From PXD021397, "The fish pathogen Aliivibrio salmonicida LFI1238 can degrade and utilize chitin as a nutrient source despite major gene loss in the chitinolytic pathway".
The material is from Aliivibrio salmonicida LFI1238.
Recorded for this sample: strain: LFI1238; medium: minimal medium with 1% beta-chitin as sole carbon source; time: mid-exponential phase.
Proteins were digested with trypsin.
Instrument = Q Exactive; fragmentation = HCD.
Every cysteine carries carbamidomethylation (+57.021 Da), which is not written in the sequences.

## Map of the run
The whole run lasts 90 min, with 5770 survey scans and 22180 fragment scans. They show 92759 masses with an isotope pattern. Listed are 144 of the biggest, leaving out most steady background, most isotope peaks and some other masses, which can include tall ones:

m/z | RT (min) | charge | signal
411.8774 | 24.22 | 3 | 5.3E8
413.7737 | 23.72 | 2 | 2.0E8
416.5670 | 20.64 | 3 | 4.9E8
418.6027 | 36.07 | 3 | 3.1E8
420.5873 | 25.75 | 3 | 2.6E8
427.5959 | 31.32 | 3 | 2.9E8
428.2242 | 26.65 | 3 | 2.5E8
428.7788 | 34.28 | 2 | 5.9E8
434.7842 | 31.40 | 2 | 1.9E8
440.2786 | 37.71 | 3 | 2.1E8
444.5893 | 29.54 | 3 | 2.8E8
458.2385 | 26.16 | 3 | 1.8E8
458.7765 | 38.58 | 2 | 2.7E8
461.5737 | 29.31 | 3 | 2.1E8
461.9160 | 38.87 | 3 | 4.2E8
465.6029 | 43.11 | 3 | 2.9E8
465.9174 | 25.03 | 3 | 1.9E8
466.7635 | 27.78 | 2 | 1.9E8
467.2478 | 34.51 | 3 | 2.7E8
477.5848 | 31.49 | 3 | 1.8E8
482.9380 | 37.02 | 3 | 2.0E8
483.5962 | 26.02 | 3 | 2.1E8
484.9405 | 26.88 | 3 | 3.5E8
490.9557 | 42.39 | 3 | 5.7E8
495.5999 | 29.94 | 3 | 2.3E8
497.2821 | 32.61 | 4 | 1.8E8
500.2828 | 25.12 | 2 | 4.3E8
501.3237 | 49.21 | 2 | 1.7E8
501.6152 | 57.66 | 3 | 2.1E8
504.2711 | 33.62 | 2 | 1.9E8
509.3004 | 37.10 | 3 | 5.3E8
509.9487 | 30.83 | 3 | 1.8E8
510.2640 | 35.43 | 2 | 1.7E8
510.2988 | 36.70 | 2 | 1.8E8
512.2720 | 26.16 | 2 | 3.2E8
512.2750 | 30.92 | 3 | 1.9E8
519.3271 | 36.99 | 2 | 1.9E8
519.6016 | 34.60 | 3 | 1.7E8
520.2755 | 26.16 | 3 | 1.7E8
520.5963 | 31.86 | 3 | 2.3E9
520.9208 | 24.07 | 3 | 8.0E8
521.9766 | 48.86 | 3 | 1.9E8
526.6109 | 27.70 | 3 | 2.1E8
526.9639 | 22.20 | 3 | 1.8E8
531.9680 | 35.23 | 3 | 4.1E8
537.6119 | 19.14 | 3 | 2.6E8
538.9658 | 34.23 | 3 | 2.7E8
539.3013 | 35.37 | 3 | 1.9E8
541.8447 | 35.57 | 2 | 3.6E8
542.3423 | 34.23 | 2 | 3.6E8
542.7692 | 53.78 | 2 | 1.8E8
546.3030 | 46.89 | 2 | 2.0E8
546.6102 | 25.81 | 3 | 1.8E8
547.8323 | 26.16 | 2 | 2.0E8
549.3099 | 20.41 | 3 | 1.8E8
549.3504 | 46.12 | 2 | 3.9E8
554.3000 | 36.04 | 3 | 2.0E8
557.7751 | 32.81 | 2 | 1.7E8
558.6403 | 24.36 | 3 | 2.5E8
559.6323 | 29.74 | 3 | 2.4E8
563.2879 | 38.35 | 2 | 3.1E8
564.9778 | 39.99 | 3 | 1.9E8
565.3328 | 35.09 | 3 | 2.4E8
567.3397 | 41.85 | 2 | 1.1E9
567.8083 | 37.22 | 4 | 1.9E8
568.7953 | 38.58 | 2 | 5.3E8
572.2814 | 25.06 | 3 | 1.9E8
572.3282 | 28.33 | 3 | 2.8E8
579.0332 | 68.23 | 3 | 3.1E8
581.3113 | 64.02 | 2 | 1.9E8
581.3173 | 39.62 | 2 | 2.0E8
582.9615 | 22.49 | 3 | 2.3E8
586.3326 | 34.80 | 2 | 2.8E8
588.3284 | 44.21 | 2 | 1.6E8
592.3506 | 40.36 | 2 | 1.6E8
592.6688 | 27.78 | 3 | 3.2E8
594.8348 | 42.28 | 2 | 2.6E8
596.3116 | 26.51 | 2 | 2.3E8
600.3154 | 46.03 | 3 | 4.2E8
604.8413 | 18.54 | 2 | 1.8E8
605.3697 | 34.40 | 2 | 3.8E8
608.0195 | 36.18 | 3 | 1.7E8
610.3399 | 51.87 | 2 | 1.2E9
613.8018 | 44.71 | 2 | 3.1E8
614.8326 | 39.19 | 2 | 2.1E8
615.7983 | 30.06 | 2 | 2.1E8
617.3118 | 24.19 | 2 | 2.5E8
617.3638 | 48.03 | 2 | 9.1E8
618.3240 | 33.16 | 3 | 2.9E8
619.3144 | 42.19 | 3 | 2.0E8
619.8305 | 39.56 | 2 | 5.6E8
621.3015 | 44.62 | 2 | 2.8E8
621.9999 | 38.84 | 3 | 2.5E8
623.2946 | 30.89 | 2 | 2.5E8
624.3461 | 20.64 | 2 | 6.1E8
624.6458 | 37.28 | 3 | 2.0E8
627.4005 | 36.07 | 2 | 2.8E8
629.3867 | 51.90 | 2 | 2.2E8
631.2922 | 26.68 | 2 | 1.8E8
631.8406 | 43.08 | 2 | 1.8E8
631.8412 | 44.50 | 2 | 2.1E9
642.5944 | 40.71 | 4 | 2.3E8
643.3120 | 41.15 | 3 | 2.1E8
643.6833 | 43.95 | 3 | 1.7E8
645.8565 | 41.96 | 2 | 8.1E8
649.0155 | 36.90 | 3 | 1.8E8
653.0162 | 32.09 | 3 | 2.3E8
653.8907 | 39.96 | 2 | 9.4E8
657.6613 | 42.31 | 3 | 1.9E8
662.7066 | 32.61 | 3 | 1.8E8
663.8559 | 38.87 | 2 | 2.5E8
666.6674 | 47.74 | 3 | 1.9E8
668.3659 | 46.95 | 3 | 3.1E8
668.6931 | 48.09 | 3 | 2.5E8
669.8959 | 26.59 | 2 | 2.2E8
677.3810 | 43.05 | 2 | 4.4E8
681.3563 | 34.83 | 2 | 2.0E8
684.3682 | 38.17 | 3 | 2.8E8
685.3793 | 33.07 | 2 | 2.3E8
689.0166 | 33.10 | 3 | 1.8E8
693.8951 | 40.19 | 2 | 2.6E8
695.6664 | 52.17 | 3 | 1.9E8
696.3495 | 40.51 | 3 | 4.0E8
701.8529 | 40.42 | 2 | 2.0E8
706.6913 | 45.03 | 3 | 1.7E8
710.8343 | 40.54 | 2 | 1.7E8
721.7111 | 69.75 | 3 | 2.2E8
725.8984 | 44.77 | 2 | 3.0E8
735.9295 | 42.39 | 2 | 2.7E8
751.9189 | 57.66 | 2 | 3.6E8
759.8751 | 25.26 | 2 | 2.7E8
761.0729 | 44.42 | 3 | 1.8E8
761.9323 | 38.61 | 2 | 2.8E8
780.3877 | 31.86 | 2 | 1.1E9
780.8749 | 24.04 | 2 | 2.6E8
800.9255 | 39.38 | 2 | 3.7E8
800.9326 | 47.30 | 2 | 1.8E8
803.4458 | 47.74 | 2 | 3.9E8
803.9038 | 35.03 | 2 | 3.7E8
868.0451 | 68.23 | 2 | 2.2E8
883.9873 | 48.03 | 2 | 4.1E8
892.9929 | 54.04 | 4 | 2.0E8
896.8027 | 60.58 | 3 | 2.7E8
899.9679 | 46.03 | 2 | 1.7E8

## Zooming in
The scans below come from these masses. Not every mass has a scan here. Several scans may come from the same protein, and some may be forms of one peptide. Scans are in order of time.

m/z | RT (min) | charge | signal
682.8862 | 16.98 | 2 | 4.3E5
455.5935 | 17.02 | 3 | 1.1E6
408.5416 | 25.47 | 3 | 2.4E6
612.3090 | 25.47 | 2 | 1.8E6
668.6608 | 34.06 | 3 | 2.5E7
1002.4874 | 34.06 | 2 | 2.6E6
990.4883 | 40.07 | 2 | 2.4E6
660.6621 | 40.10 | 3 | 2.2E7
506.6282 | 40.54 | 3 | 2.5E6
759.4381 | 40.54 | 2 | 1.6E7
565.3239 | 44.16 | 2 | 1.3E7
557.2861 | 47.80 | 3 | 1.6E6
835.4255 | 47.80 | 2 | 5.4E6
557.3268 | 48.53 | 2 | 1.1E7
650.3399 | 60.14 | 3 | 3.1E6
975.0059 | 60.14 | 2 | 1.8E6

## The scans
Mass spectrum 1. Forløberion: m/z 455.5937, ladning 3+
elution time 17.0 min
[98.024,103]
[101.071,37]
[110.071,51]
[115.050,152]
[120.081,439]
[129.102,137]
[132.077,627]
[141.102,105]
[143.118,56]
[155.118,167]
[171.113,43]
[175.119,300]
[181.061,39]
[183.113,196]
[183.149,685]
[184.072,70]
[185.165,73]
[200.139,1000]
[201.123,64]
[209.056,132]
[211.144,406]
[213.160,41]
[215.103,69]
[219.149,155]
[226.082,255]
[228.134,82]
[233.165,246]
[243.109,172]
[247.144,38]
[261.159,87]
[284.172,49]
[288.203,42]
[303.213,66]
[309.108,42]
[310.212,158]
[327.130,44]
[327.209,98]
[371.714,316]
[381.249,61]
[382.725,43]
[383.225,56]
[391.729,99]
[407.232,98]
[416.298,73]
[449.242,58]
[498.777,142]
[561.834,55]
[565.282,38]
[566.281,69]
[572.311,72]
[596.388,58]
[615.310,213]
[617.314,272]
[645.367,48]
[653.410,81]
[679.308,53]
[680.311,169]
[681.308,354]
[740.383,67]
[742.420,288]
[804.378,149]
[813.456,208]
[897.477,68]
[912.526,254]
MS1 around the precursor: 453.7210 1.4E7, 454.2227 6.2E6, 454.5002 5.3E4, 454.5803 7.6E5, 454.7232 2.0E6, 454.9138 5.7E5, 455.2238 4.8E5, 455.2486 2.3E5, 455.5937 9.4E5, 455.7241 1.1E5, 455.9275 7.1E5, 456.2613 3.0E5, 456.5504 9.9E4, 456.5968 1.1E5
Labelled peaks: [(175.119, "y1"), (303.213, "y2"), (416.298, "y3"), (645.367, "y5"), (742.420, "y6"), (371.714, "y6++"), (813.456, "y7"), (407.232, "y7++"), (912.526, "y8"), (561.834, "y10++"), (243.109, "b2"), (200.139, "y3-NH3++"), (226.082, "b2-NH3"), (310.212, "int PIV"), (327.130, "int PND"), (381.249, "int PIVA"), (101.071, "immonium Q")]
Putative IDs:
  NQPIVAPNDIKR (almost certain)

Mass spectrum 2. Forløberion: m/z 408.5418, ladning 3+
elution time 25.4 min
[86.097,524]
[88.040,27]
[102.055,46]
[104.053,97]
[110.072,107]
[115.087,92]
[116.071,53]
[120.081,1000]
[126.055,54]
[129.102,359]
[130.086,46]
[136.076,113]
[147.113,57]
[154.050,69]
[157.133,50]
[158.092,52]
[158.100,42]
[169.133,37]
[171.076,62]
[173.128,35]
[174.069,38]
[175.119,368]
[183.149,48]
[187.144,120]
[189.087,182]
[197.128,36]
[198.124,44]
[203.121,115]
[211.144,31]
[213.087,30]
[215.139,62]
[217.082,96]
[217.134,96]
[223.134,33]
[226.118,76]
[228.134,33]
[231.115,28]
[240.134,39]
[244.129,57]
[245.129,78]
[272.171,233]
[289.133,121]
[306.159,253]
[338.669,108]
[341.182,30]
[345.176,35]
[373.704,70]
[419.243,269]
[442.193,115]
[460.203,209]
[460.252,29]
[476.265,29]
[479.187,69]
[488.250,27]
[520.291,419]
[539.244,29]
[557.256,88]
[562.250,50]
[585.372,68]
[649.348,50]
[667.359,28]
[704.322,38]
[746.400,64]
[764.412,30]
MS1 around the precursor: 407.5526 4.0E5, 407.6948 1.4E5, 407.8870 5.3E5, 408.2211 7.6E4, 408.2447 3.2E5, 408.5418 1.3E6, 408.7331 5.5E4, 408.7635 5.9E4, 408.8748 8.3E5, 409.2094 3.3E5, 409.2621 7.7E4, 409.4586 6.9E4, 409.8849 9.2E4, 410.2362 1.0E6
Labelled peaks: [(175.119, "y1"), (306.159, "y2"), (419.243, "y3"), (520.291, "y4"), (667.359, "y5"), (764.412, "y6"), (217.082, "b2"), (345.176, "b3"), (460.203, "b4"), (557.256, "b5"), (704.322, "b6"), (158.092, "y1-NH3"), (289.133, "y2-NH3"), (649.348, "y5-H2O"), (746.400, "y6-H2O"), (373.704, "y6-H2O++"), (442.193, "b4-H2O"), (539.244, "b5-H2O"), (189.087, "a2"), (187.144, "int TL-CO"), (197.128, "int TL-H2O"), (213.087, "int DP"), (215.139, "int TL"), (217.134, "int PF-CO"), (244.129, "int KD"), (245.129, "int PF"), (341.182, "int KDP"), (488.250, "int KDPF"), (86.097, "immonium L/I"), (88.040, "immonium D"), (102.055, "immonium E"), (104.053, "immonium M"), (120.081, "immonium F")]
Putative IDs:
  SEKDPFTLMR (almost certain)

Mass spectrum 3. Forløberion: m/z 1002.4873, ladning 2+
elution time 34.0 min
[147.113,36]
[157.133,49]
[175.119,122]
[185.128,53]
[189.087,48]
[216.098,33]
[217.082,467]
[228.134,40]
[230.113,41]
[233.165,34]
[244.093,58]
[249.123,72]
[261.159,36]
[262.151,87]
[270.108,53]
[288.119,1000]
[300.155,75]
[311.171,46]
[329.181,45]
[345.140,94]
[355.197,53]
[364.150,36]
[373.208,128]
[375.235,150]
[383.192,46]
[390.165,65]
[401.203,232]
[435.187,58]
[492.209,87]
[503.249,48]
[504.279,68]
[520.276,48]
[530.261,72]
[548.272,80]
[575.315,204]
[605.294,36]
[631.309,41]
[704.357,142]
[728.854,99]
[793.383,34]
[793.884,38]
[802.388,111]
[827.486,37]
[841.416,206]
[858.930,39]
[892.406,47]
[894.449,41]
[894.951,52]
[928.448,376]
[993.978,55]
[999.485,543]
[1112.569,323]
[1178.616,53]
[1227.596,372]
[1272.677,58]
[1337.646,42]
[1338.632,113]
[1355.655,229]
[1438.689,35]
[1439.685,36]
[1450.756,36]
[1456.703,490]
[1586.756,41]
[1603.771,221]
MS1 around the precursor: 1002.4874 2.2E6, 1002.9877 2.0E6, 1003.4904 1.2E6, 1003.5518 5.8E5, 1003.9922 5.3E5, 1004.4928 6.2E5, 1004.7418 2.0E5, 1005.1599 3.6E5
Labelled peaks: [(175.119, "y1"), (262.151, "y2"), (375.235, "y3"), (504.279, "y4"), (575.315, "y5"), (704.357, "y6"), (841.416, "y7"), (928.448, "y8"), (999.485, "y9"), (1112.569, "y10"), (1227.596, "y11"), (1355.655, "y12"), (1456.703, "y13"), (728.854, "y13++"), (1603.771, "y14"), (802.388, "y14++"), (858.930, "y15++"), (894.449, "y16++"), (217.082, "b2"), (288.119, "b3"), (401.203, "b4"), (548.272, "b5"), (892.406, "b8"), (605.294, "y11-H2O++"), (1337.646, "y12-H2O"), (1338.632, "y12-NH3"), (1438.689, "y13-H2O"), (1439.685, "y13-NH3"), (1586.756, "y14-NH3"), (793.383, "y14-H2O++"), (270.108, "b3-H2O"), (383.192, "b4-H2O"), (530.261, "b5-H2O"), (631.309, "b6-H2O"), (189.087, "a2"), (373.208, "a4"), (520.276, "a5"), (993.978, "precursor-NH3++"), (157.133, "int AL-CO"), (185.128, "int AL"), (216.098, "int QD-CO"), (230.113, "int TQ"), (233.165, "int LF-CO"), (244.093, "int QD"), (249.123, "int FT"), (261.159, "int LF"), (300.155, "int DAL"), (345.140, "int TQD"), (492.209, "int FTQD"), (793.884, "y14-H2O++ 13C"), (894.951, "y16++ 13C")]
Putative IDs:
  TDALFTQDIASHEAELSR (almost certain)

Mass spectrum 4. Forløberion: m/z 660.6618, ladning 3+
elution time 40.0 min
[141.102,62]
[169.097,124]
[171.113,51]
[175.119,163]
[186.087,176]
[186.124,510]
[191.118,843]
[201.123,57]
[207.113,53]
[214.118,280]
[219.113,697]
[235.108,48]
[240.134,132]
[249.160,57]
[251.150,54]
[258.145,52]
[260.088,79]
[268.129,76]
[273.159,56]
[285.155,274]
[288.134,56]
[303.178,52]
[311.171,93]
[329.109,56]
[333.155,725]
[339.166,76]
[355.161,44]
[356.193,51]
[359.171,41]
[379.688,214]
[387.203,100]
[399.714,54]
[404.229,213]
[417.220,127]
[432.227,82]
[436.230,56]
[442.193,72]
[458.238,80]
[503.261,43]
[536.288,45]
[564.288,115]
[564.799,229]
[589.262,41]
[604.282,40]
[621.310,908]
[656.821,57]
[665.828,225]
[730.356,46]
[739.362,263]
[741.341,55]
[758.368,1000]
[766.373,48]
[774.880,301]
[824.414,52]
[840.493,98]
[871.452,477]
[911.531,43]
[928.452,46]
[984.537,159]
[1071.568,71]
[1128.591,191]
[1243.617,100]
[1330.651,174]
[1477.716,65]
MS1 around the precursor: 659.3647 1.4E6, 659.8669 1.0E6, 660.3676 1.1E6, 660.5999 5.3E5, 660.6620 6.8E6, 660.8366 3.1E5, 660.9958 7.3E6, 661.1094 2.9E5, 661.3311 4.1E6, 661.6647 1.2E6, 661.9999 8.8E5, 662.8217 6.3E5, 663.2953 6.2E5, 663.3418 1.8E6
Labelled peaks: [(175.119, "y1"), (303.178, "y2"), (417.220, "y3"), (564.288, "y4"), (621.310, "y5"), (758.368, "y6"), (379.688, "y6++"), (871.452, "y7"), (436.230, "y7++"), (984.537, "y8"), (1071.568, "y9"), (536.288, "y9++"), (1128.591, "y10"), (564.799, "y10++"), (1243.617, "y11"), (1330.651, "y12"), (665.828, "y12++"), (1477.716, "y13"), (739.362, "y13++"), (774.880, "y14++"), (824.414, "y15++"), (219.113, "b2"), (333.155, "b3"), (432.227, "b4"), (503.261, "b5"), (604.282, "y5-NH3"), (741.341, "y6-NH3"), (656.821, "y12-H2O++"), (730.356, "y13-H2O++"), (766.373, "y14-NH3++"), (191.118, "a2"), (404.229, "a4"), (171.113, "int VA"), (186.087, "int AN"), (186.124, "int NV-CO"), (201.123, "int SL"), (207.113, "int FS-CO"), (214.118, "int NV"), (235.108, "int FS"), (240.134, "int GSL-H2O"), (251.150, "int LH"), (258.145, "int GSL"), (260.088, "int SDG"), (285.155, "int ANV"), (356.193, "int ANVA")]
Putative IDs:
  FANVAFSDGSLLHGFNQR (almost certain)

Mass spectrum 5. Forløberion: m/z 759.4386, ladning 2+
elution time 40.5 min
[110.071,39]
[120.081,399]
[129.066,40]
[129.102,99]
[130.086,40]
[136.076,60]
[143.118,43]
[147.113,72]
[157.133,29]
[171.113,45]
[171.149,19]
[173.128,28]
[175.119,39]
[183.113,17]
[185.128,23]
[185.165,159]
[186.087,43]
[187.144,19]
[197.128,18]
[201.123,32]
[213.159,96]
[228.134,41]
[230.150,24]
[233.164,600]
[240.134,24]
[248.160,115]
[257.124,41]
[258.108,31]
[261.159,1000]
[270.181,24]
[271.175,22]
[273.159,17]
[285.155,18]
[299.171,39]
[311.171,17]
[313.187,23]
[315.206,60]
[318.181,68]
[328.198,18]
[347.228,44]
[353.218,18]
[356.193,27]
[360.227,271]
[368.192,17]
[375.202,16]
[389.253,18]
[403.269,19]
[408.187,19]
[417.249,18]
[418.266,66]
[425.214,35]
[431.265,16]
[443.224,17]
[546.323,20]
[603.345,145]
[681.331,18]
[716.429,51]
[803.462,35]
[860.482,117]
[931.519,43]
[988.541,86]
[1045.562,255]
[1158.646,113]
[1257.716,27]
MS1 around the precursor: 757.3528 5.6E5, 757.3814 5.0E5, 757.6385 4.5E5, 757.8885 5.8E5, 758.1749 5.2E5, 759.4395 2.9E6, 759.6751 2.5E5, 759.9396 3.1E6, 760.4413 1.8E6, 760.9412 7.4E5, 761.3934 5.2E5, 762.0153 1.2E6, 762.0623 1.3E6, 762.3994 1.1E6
Labelled peaks: [(147.113, "y1"), (248.160, "y2"), (347.228, "y3"), (418.266, "y4"), (546.323, "y5"), (603.345, "y6"), (716.429, "y7"), (803.462, "y8"), (860.482, "y9"), (931.519, "y10"), (988.541, "y11"), (1045.562, "y12"), (1158.646, "y13"), (1257.716, "y14"), (261.159, "b2"), (360.227, "b3"), (129.102, "y1-H2O"), (130.086, "y1-NH3"), (230.150, "y2-H2O"), (233.164, "a2"), (129.066, "int GA"), (143.118, "int LG-CO"), (171.113, "int LG"), (173.128, "int SI-CO"), (183.113, "int SI-H2O"), (185.165, "int LV-CO"), (186.087, "int GQ"), (201.123, "int SI"), (213.159, "int LV"), (228.134, "int LGG"), (257.124, "int GQA"), (270.181, "int VLG"), (299.171, "int IGQ"), (356.193, "int GQAV"), (120.081, "immonium F")]
Putative IDs:
  FLVLGGAGSIGQAVTK (almost certain)

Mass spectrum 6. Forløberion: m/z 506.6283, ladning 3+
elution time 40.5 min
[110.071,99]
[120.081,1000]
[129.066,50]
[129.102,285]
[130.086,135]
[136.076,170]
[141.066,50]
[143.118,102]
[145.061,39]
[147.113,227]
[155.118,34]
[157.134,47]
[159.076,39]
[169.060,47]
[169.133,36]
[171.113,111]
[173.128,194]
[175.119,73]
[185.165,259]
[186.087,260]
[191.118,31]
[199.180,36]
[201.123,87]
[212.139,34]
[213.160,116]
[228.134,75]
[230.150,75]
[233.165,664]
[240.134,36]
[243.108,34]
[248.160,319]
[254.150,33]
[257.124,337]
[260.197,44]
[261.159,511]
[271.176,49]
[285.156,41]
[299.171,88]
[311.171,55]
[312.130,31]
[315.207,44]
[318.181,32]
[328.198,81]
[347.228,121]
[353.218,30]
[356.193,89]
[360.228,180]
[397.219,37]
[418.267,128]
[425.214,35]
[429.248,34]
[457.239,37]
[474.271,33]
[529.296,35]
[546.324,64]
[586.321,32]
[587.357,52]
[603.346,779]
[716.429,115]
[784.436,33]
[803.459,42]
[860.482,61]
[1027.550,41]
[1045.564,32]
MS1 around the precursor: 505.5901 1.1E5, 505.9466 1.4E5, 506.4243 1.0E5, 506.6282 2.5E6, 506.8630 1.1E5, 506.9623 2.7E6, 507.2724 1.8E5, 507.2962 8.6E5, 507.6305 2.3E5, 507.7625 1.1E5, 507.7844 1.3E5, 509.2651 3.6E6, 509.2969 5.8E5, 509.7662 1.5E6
The same neutral mass as scan 5, at another charge and at about the same time. The peaks in common include scan 5's y3, y4, y5, y6, y7, y8, y9 and y12.
Labelled peaks: [(147.113, "y1"), (248.160, "y2"), (347.228, "y3"), (418.267, "y4"), (546.324, "y5"), (603.346, "y6"), (716.429, "y7"), (803.459, "y8"), (860.482, "y9"), (1045.564, "y12"), (261.159, "b2"), (360.228, "b3"), (587.357, "b6"), (129.102, "y1-H2O"), (130.086, "y1-NH3"), (230.150, "y2-H2O"), (201.123, "y4-NH3++"), (529.296, "y5-NH3"), (586.321, "y6-NH3"), (1027.550, "y12-H2O"), (784.436, "b9-H2O"), (233.165, "a2"), (129.066, "int GA"), (143.118, "int LG-CO"), (145.061, "int GS"), (171.113, "int LG"), (185.165, "int LV-CO"), (186.087, "int GQ"), (213.160, "int LV"), (228.134, "int LGG"), (243.108, "int GGAG"), (257.124, "int GQA"), (299.171, "int IGQ"), (356.193, "int GQAV"), (120.081, "immonium F")]
Putative IDs:
  FLVLGGAGSIGQAVTK (almost certain)

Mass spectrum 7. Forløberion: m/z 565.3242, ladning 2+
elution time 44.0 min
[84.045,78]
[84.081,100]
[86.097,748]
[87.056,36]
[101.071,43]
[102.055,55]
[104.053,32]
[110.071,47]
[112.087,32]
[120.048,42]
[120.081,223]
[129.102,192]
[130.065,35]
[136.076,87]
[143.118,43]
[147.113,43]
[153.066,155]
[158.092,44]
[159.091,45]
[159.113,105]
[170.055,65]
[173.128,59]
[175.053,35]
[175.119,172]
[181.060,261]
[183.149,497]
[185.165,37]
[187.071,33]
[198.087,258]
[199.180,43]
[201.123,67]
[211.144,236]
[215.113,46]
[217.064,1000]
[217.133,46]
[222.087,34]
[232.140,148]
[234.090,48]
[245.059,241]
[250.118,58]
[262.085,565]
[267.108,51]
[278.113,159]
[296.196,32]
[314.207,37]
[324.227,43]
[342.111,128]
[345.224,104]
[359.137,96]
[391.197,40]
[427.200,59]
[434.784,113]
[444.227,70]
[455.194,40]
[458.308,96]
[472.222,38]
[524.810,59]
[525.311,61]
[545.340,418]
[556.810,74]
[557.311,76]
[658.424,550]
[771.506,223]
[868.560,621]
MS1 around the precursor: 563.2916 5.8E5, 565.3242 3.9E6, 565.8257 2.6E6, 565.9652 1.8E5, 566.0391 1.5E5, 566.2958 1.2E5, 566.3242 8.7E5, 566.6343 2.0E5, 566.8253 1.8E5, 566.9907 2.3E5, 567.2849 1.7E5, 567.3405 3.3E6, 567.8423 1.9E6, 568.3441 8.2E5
Labelled peaks: [(175.119, "y1"), (232.140, "y2"), (345.224, "y3"), (458.308, "y4"), (545.340, "y5"), (658.424, "y6"), (771.506, "y7"), (868.560, "y8"), (434.784, "y8++"), (262.085, "b2"), (359.137, "b3"), (472.222, "b4"), (158.092, "y1-NH3"), (215.113, "y2-NH3"), (198.087, "b2-CH4SO"), (245.059, "b2-NH3"), (342.111, "b3-NH3"), (455.194, "b4-NH3"), (120.048, "a1"), (234.090, "a2"), (444.227, "a4"), (556.810, "precursor-NH3++"), (173.128, "int LS-CO"), (183.149, "int PI-CO"), (201.123, "int LS"), (211.144, "int PI"), (296.196, "int ILS-H2O"), (314.207, "int ILS"), (324.227, "int PIL"), (86.097, "immonium L/I"), (87.056, "immonium N"), (104.053, "immonium M"), (112.087, "immonium R-NH3"), (557.311, "precursor-NH3++ 13C")]
Putative IDs:
  M(ox)NPILSLIGR (almost certain)

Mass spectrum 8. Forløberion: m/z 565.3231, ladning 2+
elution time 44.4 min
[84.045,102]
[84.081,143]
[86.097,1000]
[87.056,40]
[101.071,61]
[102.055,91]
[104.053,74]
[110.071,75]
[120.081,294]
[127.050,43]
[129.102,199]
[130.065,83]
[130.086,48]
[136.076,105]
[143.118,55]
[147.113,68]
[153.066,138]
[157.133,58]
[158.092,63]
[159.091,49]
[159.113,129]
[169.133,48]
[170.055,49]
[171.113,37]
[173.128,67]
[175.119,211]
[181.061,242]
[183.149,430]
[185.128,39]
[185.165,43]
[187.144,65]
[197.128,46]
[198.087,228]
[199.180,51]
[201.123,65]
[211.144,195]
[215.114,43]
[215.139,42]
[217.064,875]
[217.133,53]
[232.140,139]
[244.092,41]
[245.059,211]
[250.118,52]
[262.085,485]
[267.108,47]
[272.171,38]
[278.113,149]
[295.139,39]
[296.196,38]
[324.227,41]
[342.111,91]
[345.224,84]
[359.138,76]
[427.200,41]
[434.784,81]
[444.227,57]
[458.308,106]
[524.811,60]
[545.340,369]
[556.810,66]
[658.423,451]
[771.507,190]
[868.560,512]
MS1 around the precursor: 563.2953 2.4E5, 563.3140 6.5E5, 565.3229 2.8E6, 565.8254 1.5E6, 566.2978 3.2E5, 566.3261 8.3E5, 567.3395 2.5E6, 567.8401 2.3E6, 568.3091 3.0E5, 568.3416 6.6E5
The same precursor as scan 7 and at about the same time. The peaks in common include scan 7's y2, y3, y4, y5, y6, y7, y8 and y8++.
Labelled peaks: [(175.119, "y1"), (232.140, "y2"), (345.224, "y3"), (458.308, "y4"), (545.340, "y5"), (658.423, "y6"), (771.507, "y7"), (868.560, "y8"), (434.784, "y8++"), (262.085, "b2"), (359.138, "b3"), (158.092, "y1-NH3"), (215.114, "y2-NH3"), (198.087, "b2-CH4SO"), (245.059, "b2-NH3"), (295.139, "b3-CH4SO"), (342.111, "b3-NH3"), (556.810, "precursor-NH3++"), (143.118, "int IG-CO"), (171.113, "int IG"), (173.128, "int LS-CO"), (183.149, "int PI-CO"), (201.123, "int LS"), (211.144, "int PI"), (324.227, "int PIL"), (86.097, "immonium L/I"), (87.056, "immonium N"), (104.053, "immonium M")]
Putative IDs:
  M(ox)NPILSLIGR (almost certain)

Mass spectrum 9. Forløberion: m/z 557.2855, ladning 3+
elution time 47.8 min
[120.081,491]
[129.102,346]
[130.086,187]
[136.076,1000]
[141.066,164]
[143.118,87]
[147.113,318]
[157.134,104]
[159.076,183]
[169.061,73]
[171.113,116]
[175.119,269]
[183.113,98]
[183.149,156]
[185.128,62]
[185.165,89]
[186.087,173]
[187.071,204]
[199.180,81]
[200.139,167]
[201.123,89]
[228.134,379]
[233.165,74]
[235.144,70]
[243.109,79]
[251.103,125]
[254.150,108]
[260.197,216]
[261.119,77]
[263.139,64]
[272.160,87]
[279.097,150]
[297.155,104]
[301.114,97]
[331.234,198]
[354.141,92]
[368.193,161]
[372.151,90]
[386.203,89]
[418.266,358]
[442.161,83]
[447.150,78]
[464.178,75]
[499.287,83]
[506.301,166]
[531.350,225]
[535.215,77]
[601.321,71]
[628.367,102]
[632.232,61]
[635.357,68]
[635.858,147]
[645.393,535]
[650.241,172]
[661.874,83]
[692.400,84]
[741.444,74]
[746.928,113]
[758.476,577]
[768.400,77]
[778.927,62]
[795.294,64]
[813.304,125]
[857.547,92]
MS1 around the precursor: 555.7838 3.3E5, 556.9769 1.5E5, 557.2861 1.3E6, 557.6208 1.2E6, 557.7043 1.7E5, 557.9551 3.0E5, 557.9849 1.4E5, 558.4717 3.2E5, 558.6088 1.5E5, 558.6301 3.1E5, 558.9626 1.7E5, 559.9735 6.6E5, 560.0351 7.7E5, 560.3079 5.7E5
Labelled peaks: [(147.113, "y1"), (260.197, "y2"), (331.234, "y3"), (418.266, "y4"), (531.350, "y5"), (645.393, "y6"), (758.476, "y7"), (857.547, "y8"), (187.071, "b2"), (372.151, "b4"), (535.215, "b5"), (650.241, "b6"), (813.304, "b7"), (129.102, "y1-H2O"), (130.086, "y1-NH3"), (201.123, "y4-NH3++"), (628.367, "y6-NH3"), (741.444, "y7-NH3"), (169.061, "b2-H2O"), (354.141, "b4-H2O"), (632.232, "b6-H2O"), (795.294, "b7-H2O"), (159.076, "a2"), (157.134, "int AL-CO"), (185.128, "int AL"), (186.087, "int GQ"), (200.139, "int LN-CO"), (228.134, "int LN"), (235.144, "int YV-CO"), (251.103, "int YD-CO"), (254.150, "int LSA-H2O"), (263.139, "int YV"), (272.160, "int LSA"), (279.097, "int YD"), (301.114, "int DGQ"), (386.203, "int NLSA"), (442.161, "int YDY"), (464.178, "int DGQY"), (136.076, "immonium Y")]
Putative IDs:
  ADGQYDYVLNLSALK (almost certain)

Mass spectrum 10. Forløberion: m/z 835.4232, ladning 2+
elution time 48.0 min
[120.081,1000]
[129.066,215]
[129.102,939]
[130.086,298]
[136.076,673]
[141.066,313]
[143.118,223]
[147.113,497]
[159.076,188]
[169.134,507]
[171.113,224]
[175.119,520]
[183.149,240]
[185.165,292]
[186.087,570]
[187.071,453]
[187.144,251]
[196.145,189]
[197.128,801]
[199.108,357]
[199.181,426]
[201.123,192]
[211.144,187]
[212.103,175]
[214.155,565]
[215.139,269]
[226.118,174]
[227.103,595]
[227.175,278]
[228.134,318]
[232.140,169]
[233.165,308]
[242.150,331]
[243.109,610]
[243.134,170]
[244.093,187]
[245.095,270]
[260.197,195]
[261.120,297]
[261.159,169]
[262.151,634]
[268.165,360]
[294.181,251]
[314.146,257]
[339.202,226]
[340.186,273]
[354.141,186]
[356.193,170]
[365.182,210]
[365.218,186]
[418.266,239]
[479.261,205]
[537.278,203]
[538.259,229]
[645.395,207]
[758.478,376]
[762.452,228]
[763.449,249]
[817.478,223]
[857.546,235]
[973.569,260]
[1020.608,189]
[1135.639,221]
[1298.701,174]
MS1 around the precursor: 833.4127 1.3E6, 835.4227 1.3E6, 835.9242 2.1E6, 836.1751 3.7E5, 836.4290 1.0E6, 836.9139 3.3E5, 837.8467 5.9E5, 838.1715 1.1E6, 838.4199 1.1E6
The same neutral mass as scan 9, at another charge and at about the same time. Shared peaks include that scan's b2, y1, y2, y4, y6, y7 and y8.
Labelled peaks: [(147.113, "y1"), (260.197, "y2"), (418.266, "y4"), (645.395, "y6"), (758.478, "y7"), (857.546, "y8"), (1020.608, "y9"), (1135.639, "y10"), (1298.701, "y11"), (187.071, "b2"), (244.093, "b3"), (129.102, "y1-H2O"), (130.086, "y1-NH3"), (354.141, "b4-H2O"), (159.076, "a2"), (136.076, "immonium Y")]
Putative IDs:
  ADGQYDYVLNLSALK (almost certain)

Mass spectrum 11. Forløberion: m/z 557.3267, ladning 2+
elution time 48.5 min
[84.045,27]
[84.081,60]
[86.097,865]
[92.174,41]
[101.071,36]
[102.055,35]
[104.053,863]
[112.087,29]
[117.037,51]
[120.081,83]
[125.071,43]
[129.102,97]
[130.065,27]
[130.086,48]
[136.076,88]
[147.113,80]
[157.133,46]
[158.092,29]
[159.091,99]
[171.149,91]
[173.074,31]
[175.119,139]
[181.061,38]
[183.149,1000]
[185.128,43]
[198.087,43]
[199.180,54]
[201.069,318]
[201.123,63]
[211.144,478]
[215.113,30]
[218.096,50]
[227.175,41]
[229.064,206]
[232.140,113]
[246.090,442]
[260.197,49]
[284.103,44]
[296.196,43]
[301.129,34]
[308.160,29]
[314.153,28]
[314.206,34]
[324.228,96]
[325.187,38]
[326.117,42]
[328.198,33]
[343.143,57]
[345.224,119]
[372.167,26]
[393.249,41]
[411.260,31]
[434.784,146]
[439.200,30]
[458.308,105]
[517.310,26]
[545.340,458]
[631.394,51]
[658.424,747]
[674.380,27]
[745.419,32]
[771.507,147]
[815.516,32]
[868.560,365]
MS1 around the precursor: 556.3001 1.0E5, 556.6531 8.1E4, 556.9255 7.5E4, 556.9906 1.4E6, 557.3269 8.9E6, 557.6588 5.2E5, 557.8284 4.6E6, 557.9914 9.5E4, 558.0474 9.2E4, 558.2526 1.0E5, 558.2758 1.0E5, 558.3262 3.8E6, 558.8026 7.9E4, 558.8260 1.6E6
Relative to scan 8, the neutral mass is about 15.99 Da lighter. Recurring here: scan 8's y2, y3, y4, y5, y6, y7, y8 and y8++. Shifted by that mass: that scan's b2 to 246.090, b3 to 343.143.
Labelled peaks: [(175.119, "y1"), (232.140, "y2"), (345.224, "y3"), (458.308, "y4"), (545.340, "y5"), (658.424, "y6"), (771.507, "y7"), (868.560, "y8"), (434.784, "y8++"), (246.090, "b2"), (343.143, "b3"), (158.092, "y1-NH3"), (215.113, "y2-NH3"), (328.198, "y3-NH3"), (229.064, "b2-NH3"), (326.117, "b3-NH3"), (439.200, "b4-NH3"), (218.096, "a2"), (183.149, "int PI-CO"), (199.180, "int IL-CO"), (201.123, "int LS"), (211.144, "int PI"), (227.175, "int IL"), (296.196, "int ILS-H2O"), (314.206, "int ILS"), (324.228, "int PIL"), (325.187, "int NPI"), (411.260, "int PILS"), (86.097, "immonium L/I"), (104.053, "immonium M"), (112.087, "immonium R-NH3")]
Putative IDs:
  MNPILSLIGR (almost certain)

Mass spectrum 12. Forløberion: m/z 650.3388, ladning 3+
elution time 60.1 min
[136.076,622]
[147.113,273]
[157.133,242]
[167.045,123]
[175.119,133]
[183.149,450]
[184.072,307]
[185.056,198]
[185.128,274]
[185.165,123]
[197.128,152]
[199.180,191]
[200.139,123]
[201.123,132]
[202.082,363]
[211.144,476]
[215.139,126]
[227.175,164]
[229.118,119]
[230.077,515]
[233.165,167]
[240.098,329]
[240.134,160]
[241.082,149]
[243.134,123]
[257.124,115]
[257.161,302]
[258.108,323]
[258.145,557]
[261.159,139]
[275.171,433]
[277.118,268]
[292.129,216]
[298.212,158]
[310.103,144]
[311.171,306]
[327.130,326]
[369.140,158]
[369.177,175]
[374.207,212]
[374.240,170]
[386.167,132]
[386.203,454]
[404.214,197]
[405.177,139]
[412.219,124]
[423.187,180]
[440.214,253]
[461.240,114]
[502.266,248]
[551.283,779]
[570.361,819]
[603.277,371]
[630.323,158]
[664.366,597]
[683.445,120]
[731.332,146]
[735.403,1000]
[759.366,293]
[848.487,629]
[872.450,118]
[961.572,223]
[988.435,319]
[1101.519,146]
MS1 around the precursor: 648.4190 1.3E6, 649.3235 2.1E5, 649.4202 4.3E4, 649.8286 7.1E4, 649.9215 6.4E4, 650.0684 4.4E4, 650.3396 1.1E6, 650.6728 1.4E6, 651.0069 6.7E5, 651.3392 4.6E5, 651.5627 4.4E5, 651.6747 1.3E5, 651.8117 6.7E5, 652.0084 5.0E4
Labelled peaks: [(147.113, "y1"), (275.171, "y2"), (404.214, "y3"), (551.283, "y4"), (664.366, "y5"), (735.403, "y6"), (848.487, "y7"), (961.572, "y8"), (230.077, "b2"), (327.130, "b3"), (440.214, "b4"), (603.277, "b5"), (731.332, "b6"), (988.435, "b8"), (1101.519, "b9"), (257.161, "y2-H2O"), (258.145, "y2-NH3"), (386.203, "y3-H2O"), (310.103, "b3-NH3"), (423.187, "b4-NH3"), (202.082, "a2"), (412.219, "a4"), (157.133, "int LA-CO"), (183.149, "int PL-CO"), (185.128, "int LA"), (199.180, "int LL-CO"), (211.144, "int PL"), (215.139, "int EL-CO"), (227.175, "int LL"), (233.165, "int LF-CO"), (240.098, "int QE-H2O"), (243.134, "int EL"), (257.124, "int QQ"), (258.108, "int QE"), (261.159, "int LF"), (277.118, "int FE"), (292.129, "int YQ"), (298.212, "int LLA"), (374.207, "int PLY"), (386.167, "int QQE"), (405.177, "int FEQ"), (461.240, "int ALFE"), (502.266, "int PLYQ"), (630.323, "int PLYQQ"), (759.366, "int PLYQQE"), (136.076, "immonium Y")]
Putative IDs:
  NDPLYQQELLALFEQK (almost certain)

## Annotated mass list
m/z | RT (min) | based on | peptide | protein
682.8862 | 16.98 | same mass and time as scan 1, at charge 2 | NQPIVAPNDIKR | Polysaccharide biosynthesis protein (B6EPC9)
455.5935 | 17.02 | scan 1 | NQPIVAPNDIKR | Polysaccharide biosynthesis protein (B6EPC9)
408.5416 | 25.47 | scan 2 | SEKDPFTLMR | Polysaccharide biosynthesis protein (B6EPC9)
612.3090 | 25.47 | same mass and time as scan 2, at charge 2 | SEKDPFTLMR | Polysaccharide biosynthesis protein (B6EPC9)
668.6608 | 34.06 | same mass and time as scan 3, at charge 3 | TDALFTQDIASHEAELSR | Polysaccharide biosynthesis protein (B6EPC9)
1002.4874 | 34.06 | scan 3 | TDALFTQDIASHEAELSR | Polysaccharide biosynthesis protein (B6EPC9)
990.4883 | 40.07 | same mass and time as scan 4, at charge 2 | FANVAFSDGSLLHGFNQR | Polysaccharide biosynthesis protein (B6EPC9)
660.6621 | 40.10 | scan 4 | FANVAFSDGSLLHGFNQR | Polysaccharide biosynthesis protein (B6EPC9)
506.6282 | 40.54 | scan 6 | FLVLGGAGSIGQAVTK | Polysaccharide biosynthesis protein (B6EPC9)
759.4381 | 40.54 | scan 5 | FLVLGGAGSIGQAVTK | Polysaccharide biosynthesis protein (B6EPC9)
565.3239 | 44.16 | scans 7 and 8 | M(ox)NPILSLIGR | Polysaccharide biosynthesis protein (B6EPC9)
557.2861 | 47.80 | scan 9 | ADGQYDYVLNLSALK | Polysaccharide biosynthesis protein (B6EPC9)
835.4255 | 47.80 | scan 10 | ADGQYDYVLNLSALK | Polysaccharide biosynthesis protein (B6EPC9)
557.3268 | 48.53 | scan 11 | MNPILSLIGR | Polysaccharide biosynthesis protein (B6EPC9)
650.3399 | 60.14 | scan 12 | NDPLYQQELLALFEQK | Polysaccharide biosynthesis protein (B6EPC9)
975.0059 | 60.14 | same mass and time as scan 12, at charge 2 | NDPLYQQELLALFEQK | Polysaccharide biosynthesis protein (B6EPC9)

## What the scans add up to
- Scans 1, 2, 3, 4, 5, 6, 7, 8, 9, 10, 11 and 12: 8 peptides of Polysaccharide biosynthesis protein (VSAL_I0172, B6EPC9). These scans cover residues 1-28, 35-50, 106-120, 124-133, 197-214, 218-229 and 342-357 of its 396 residues.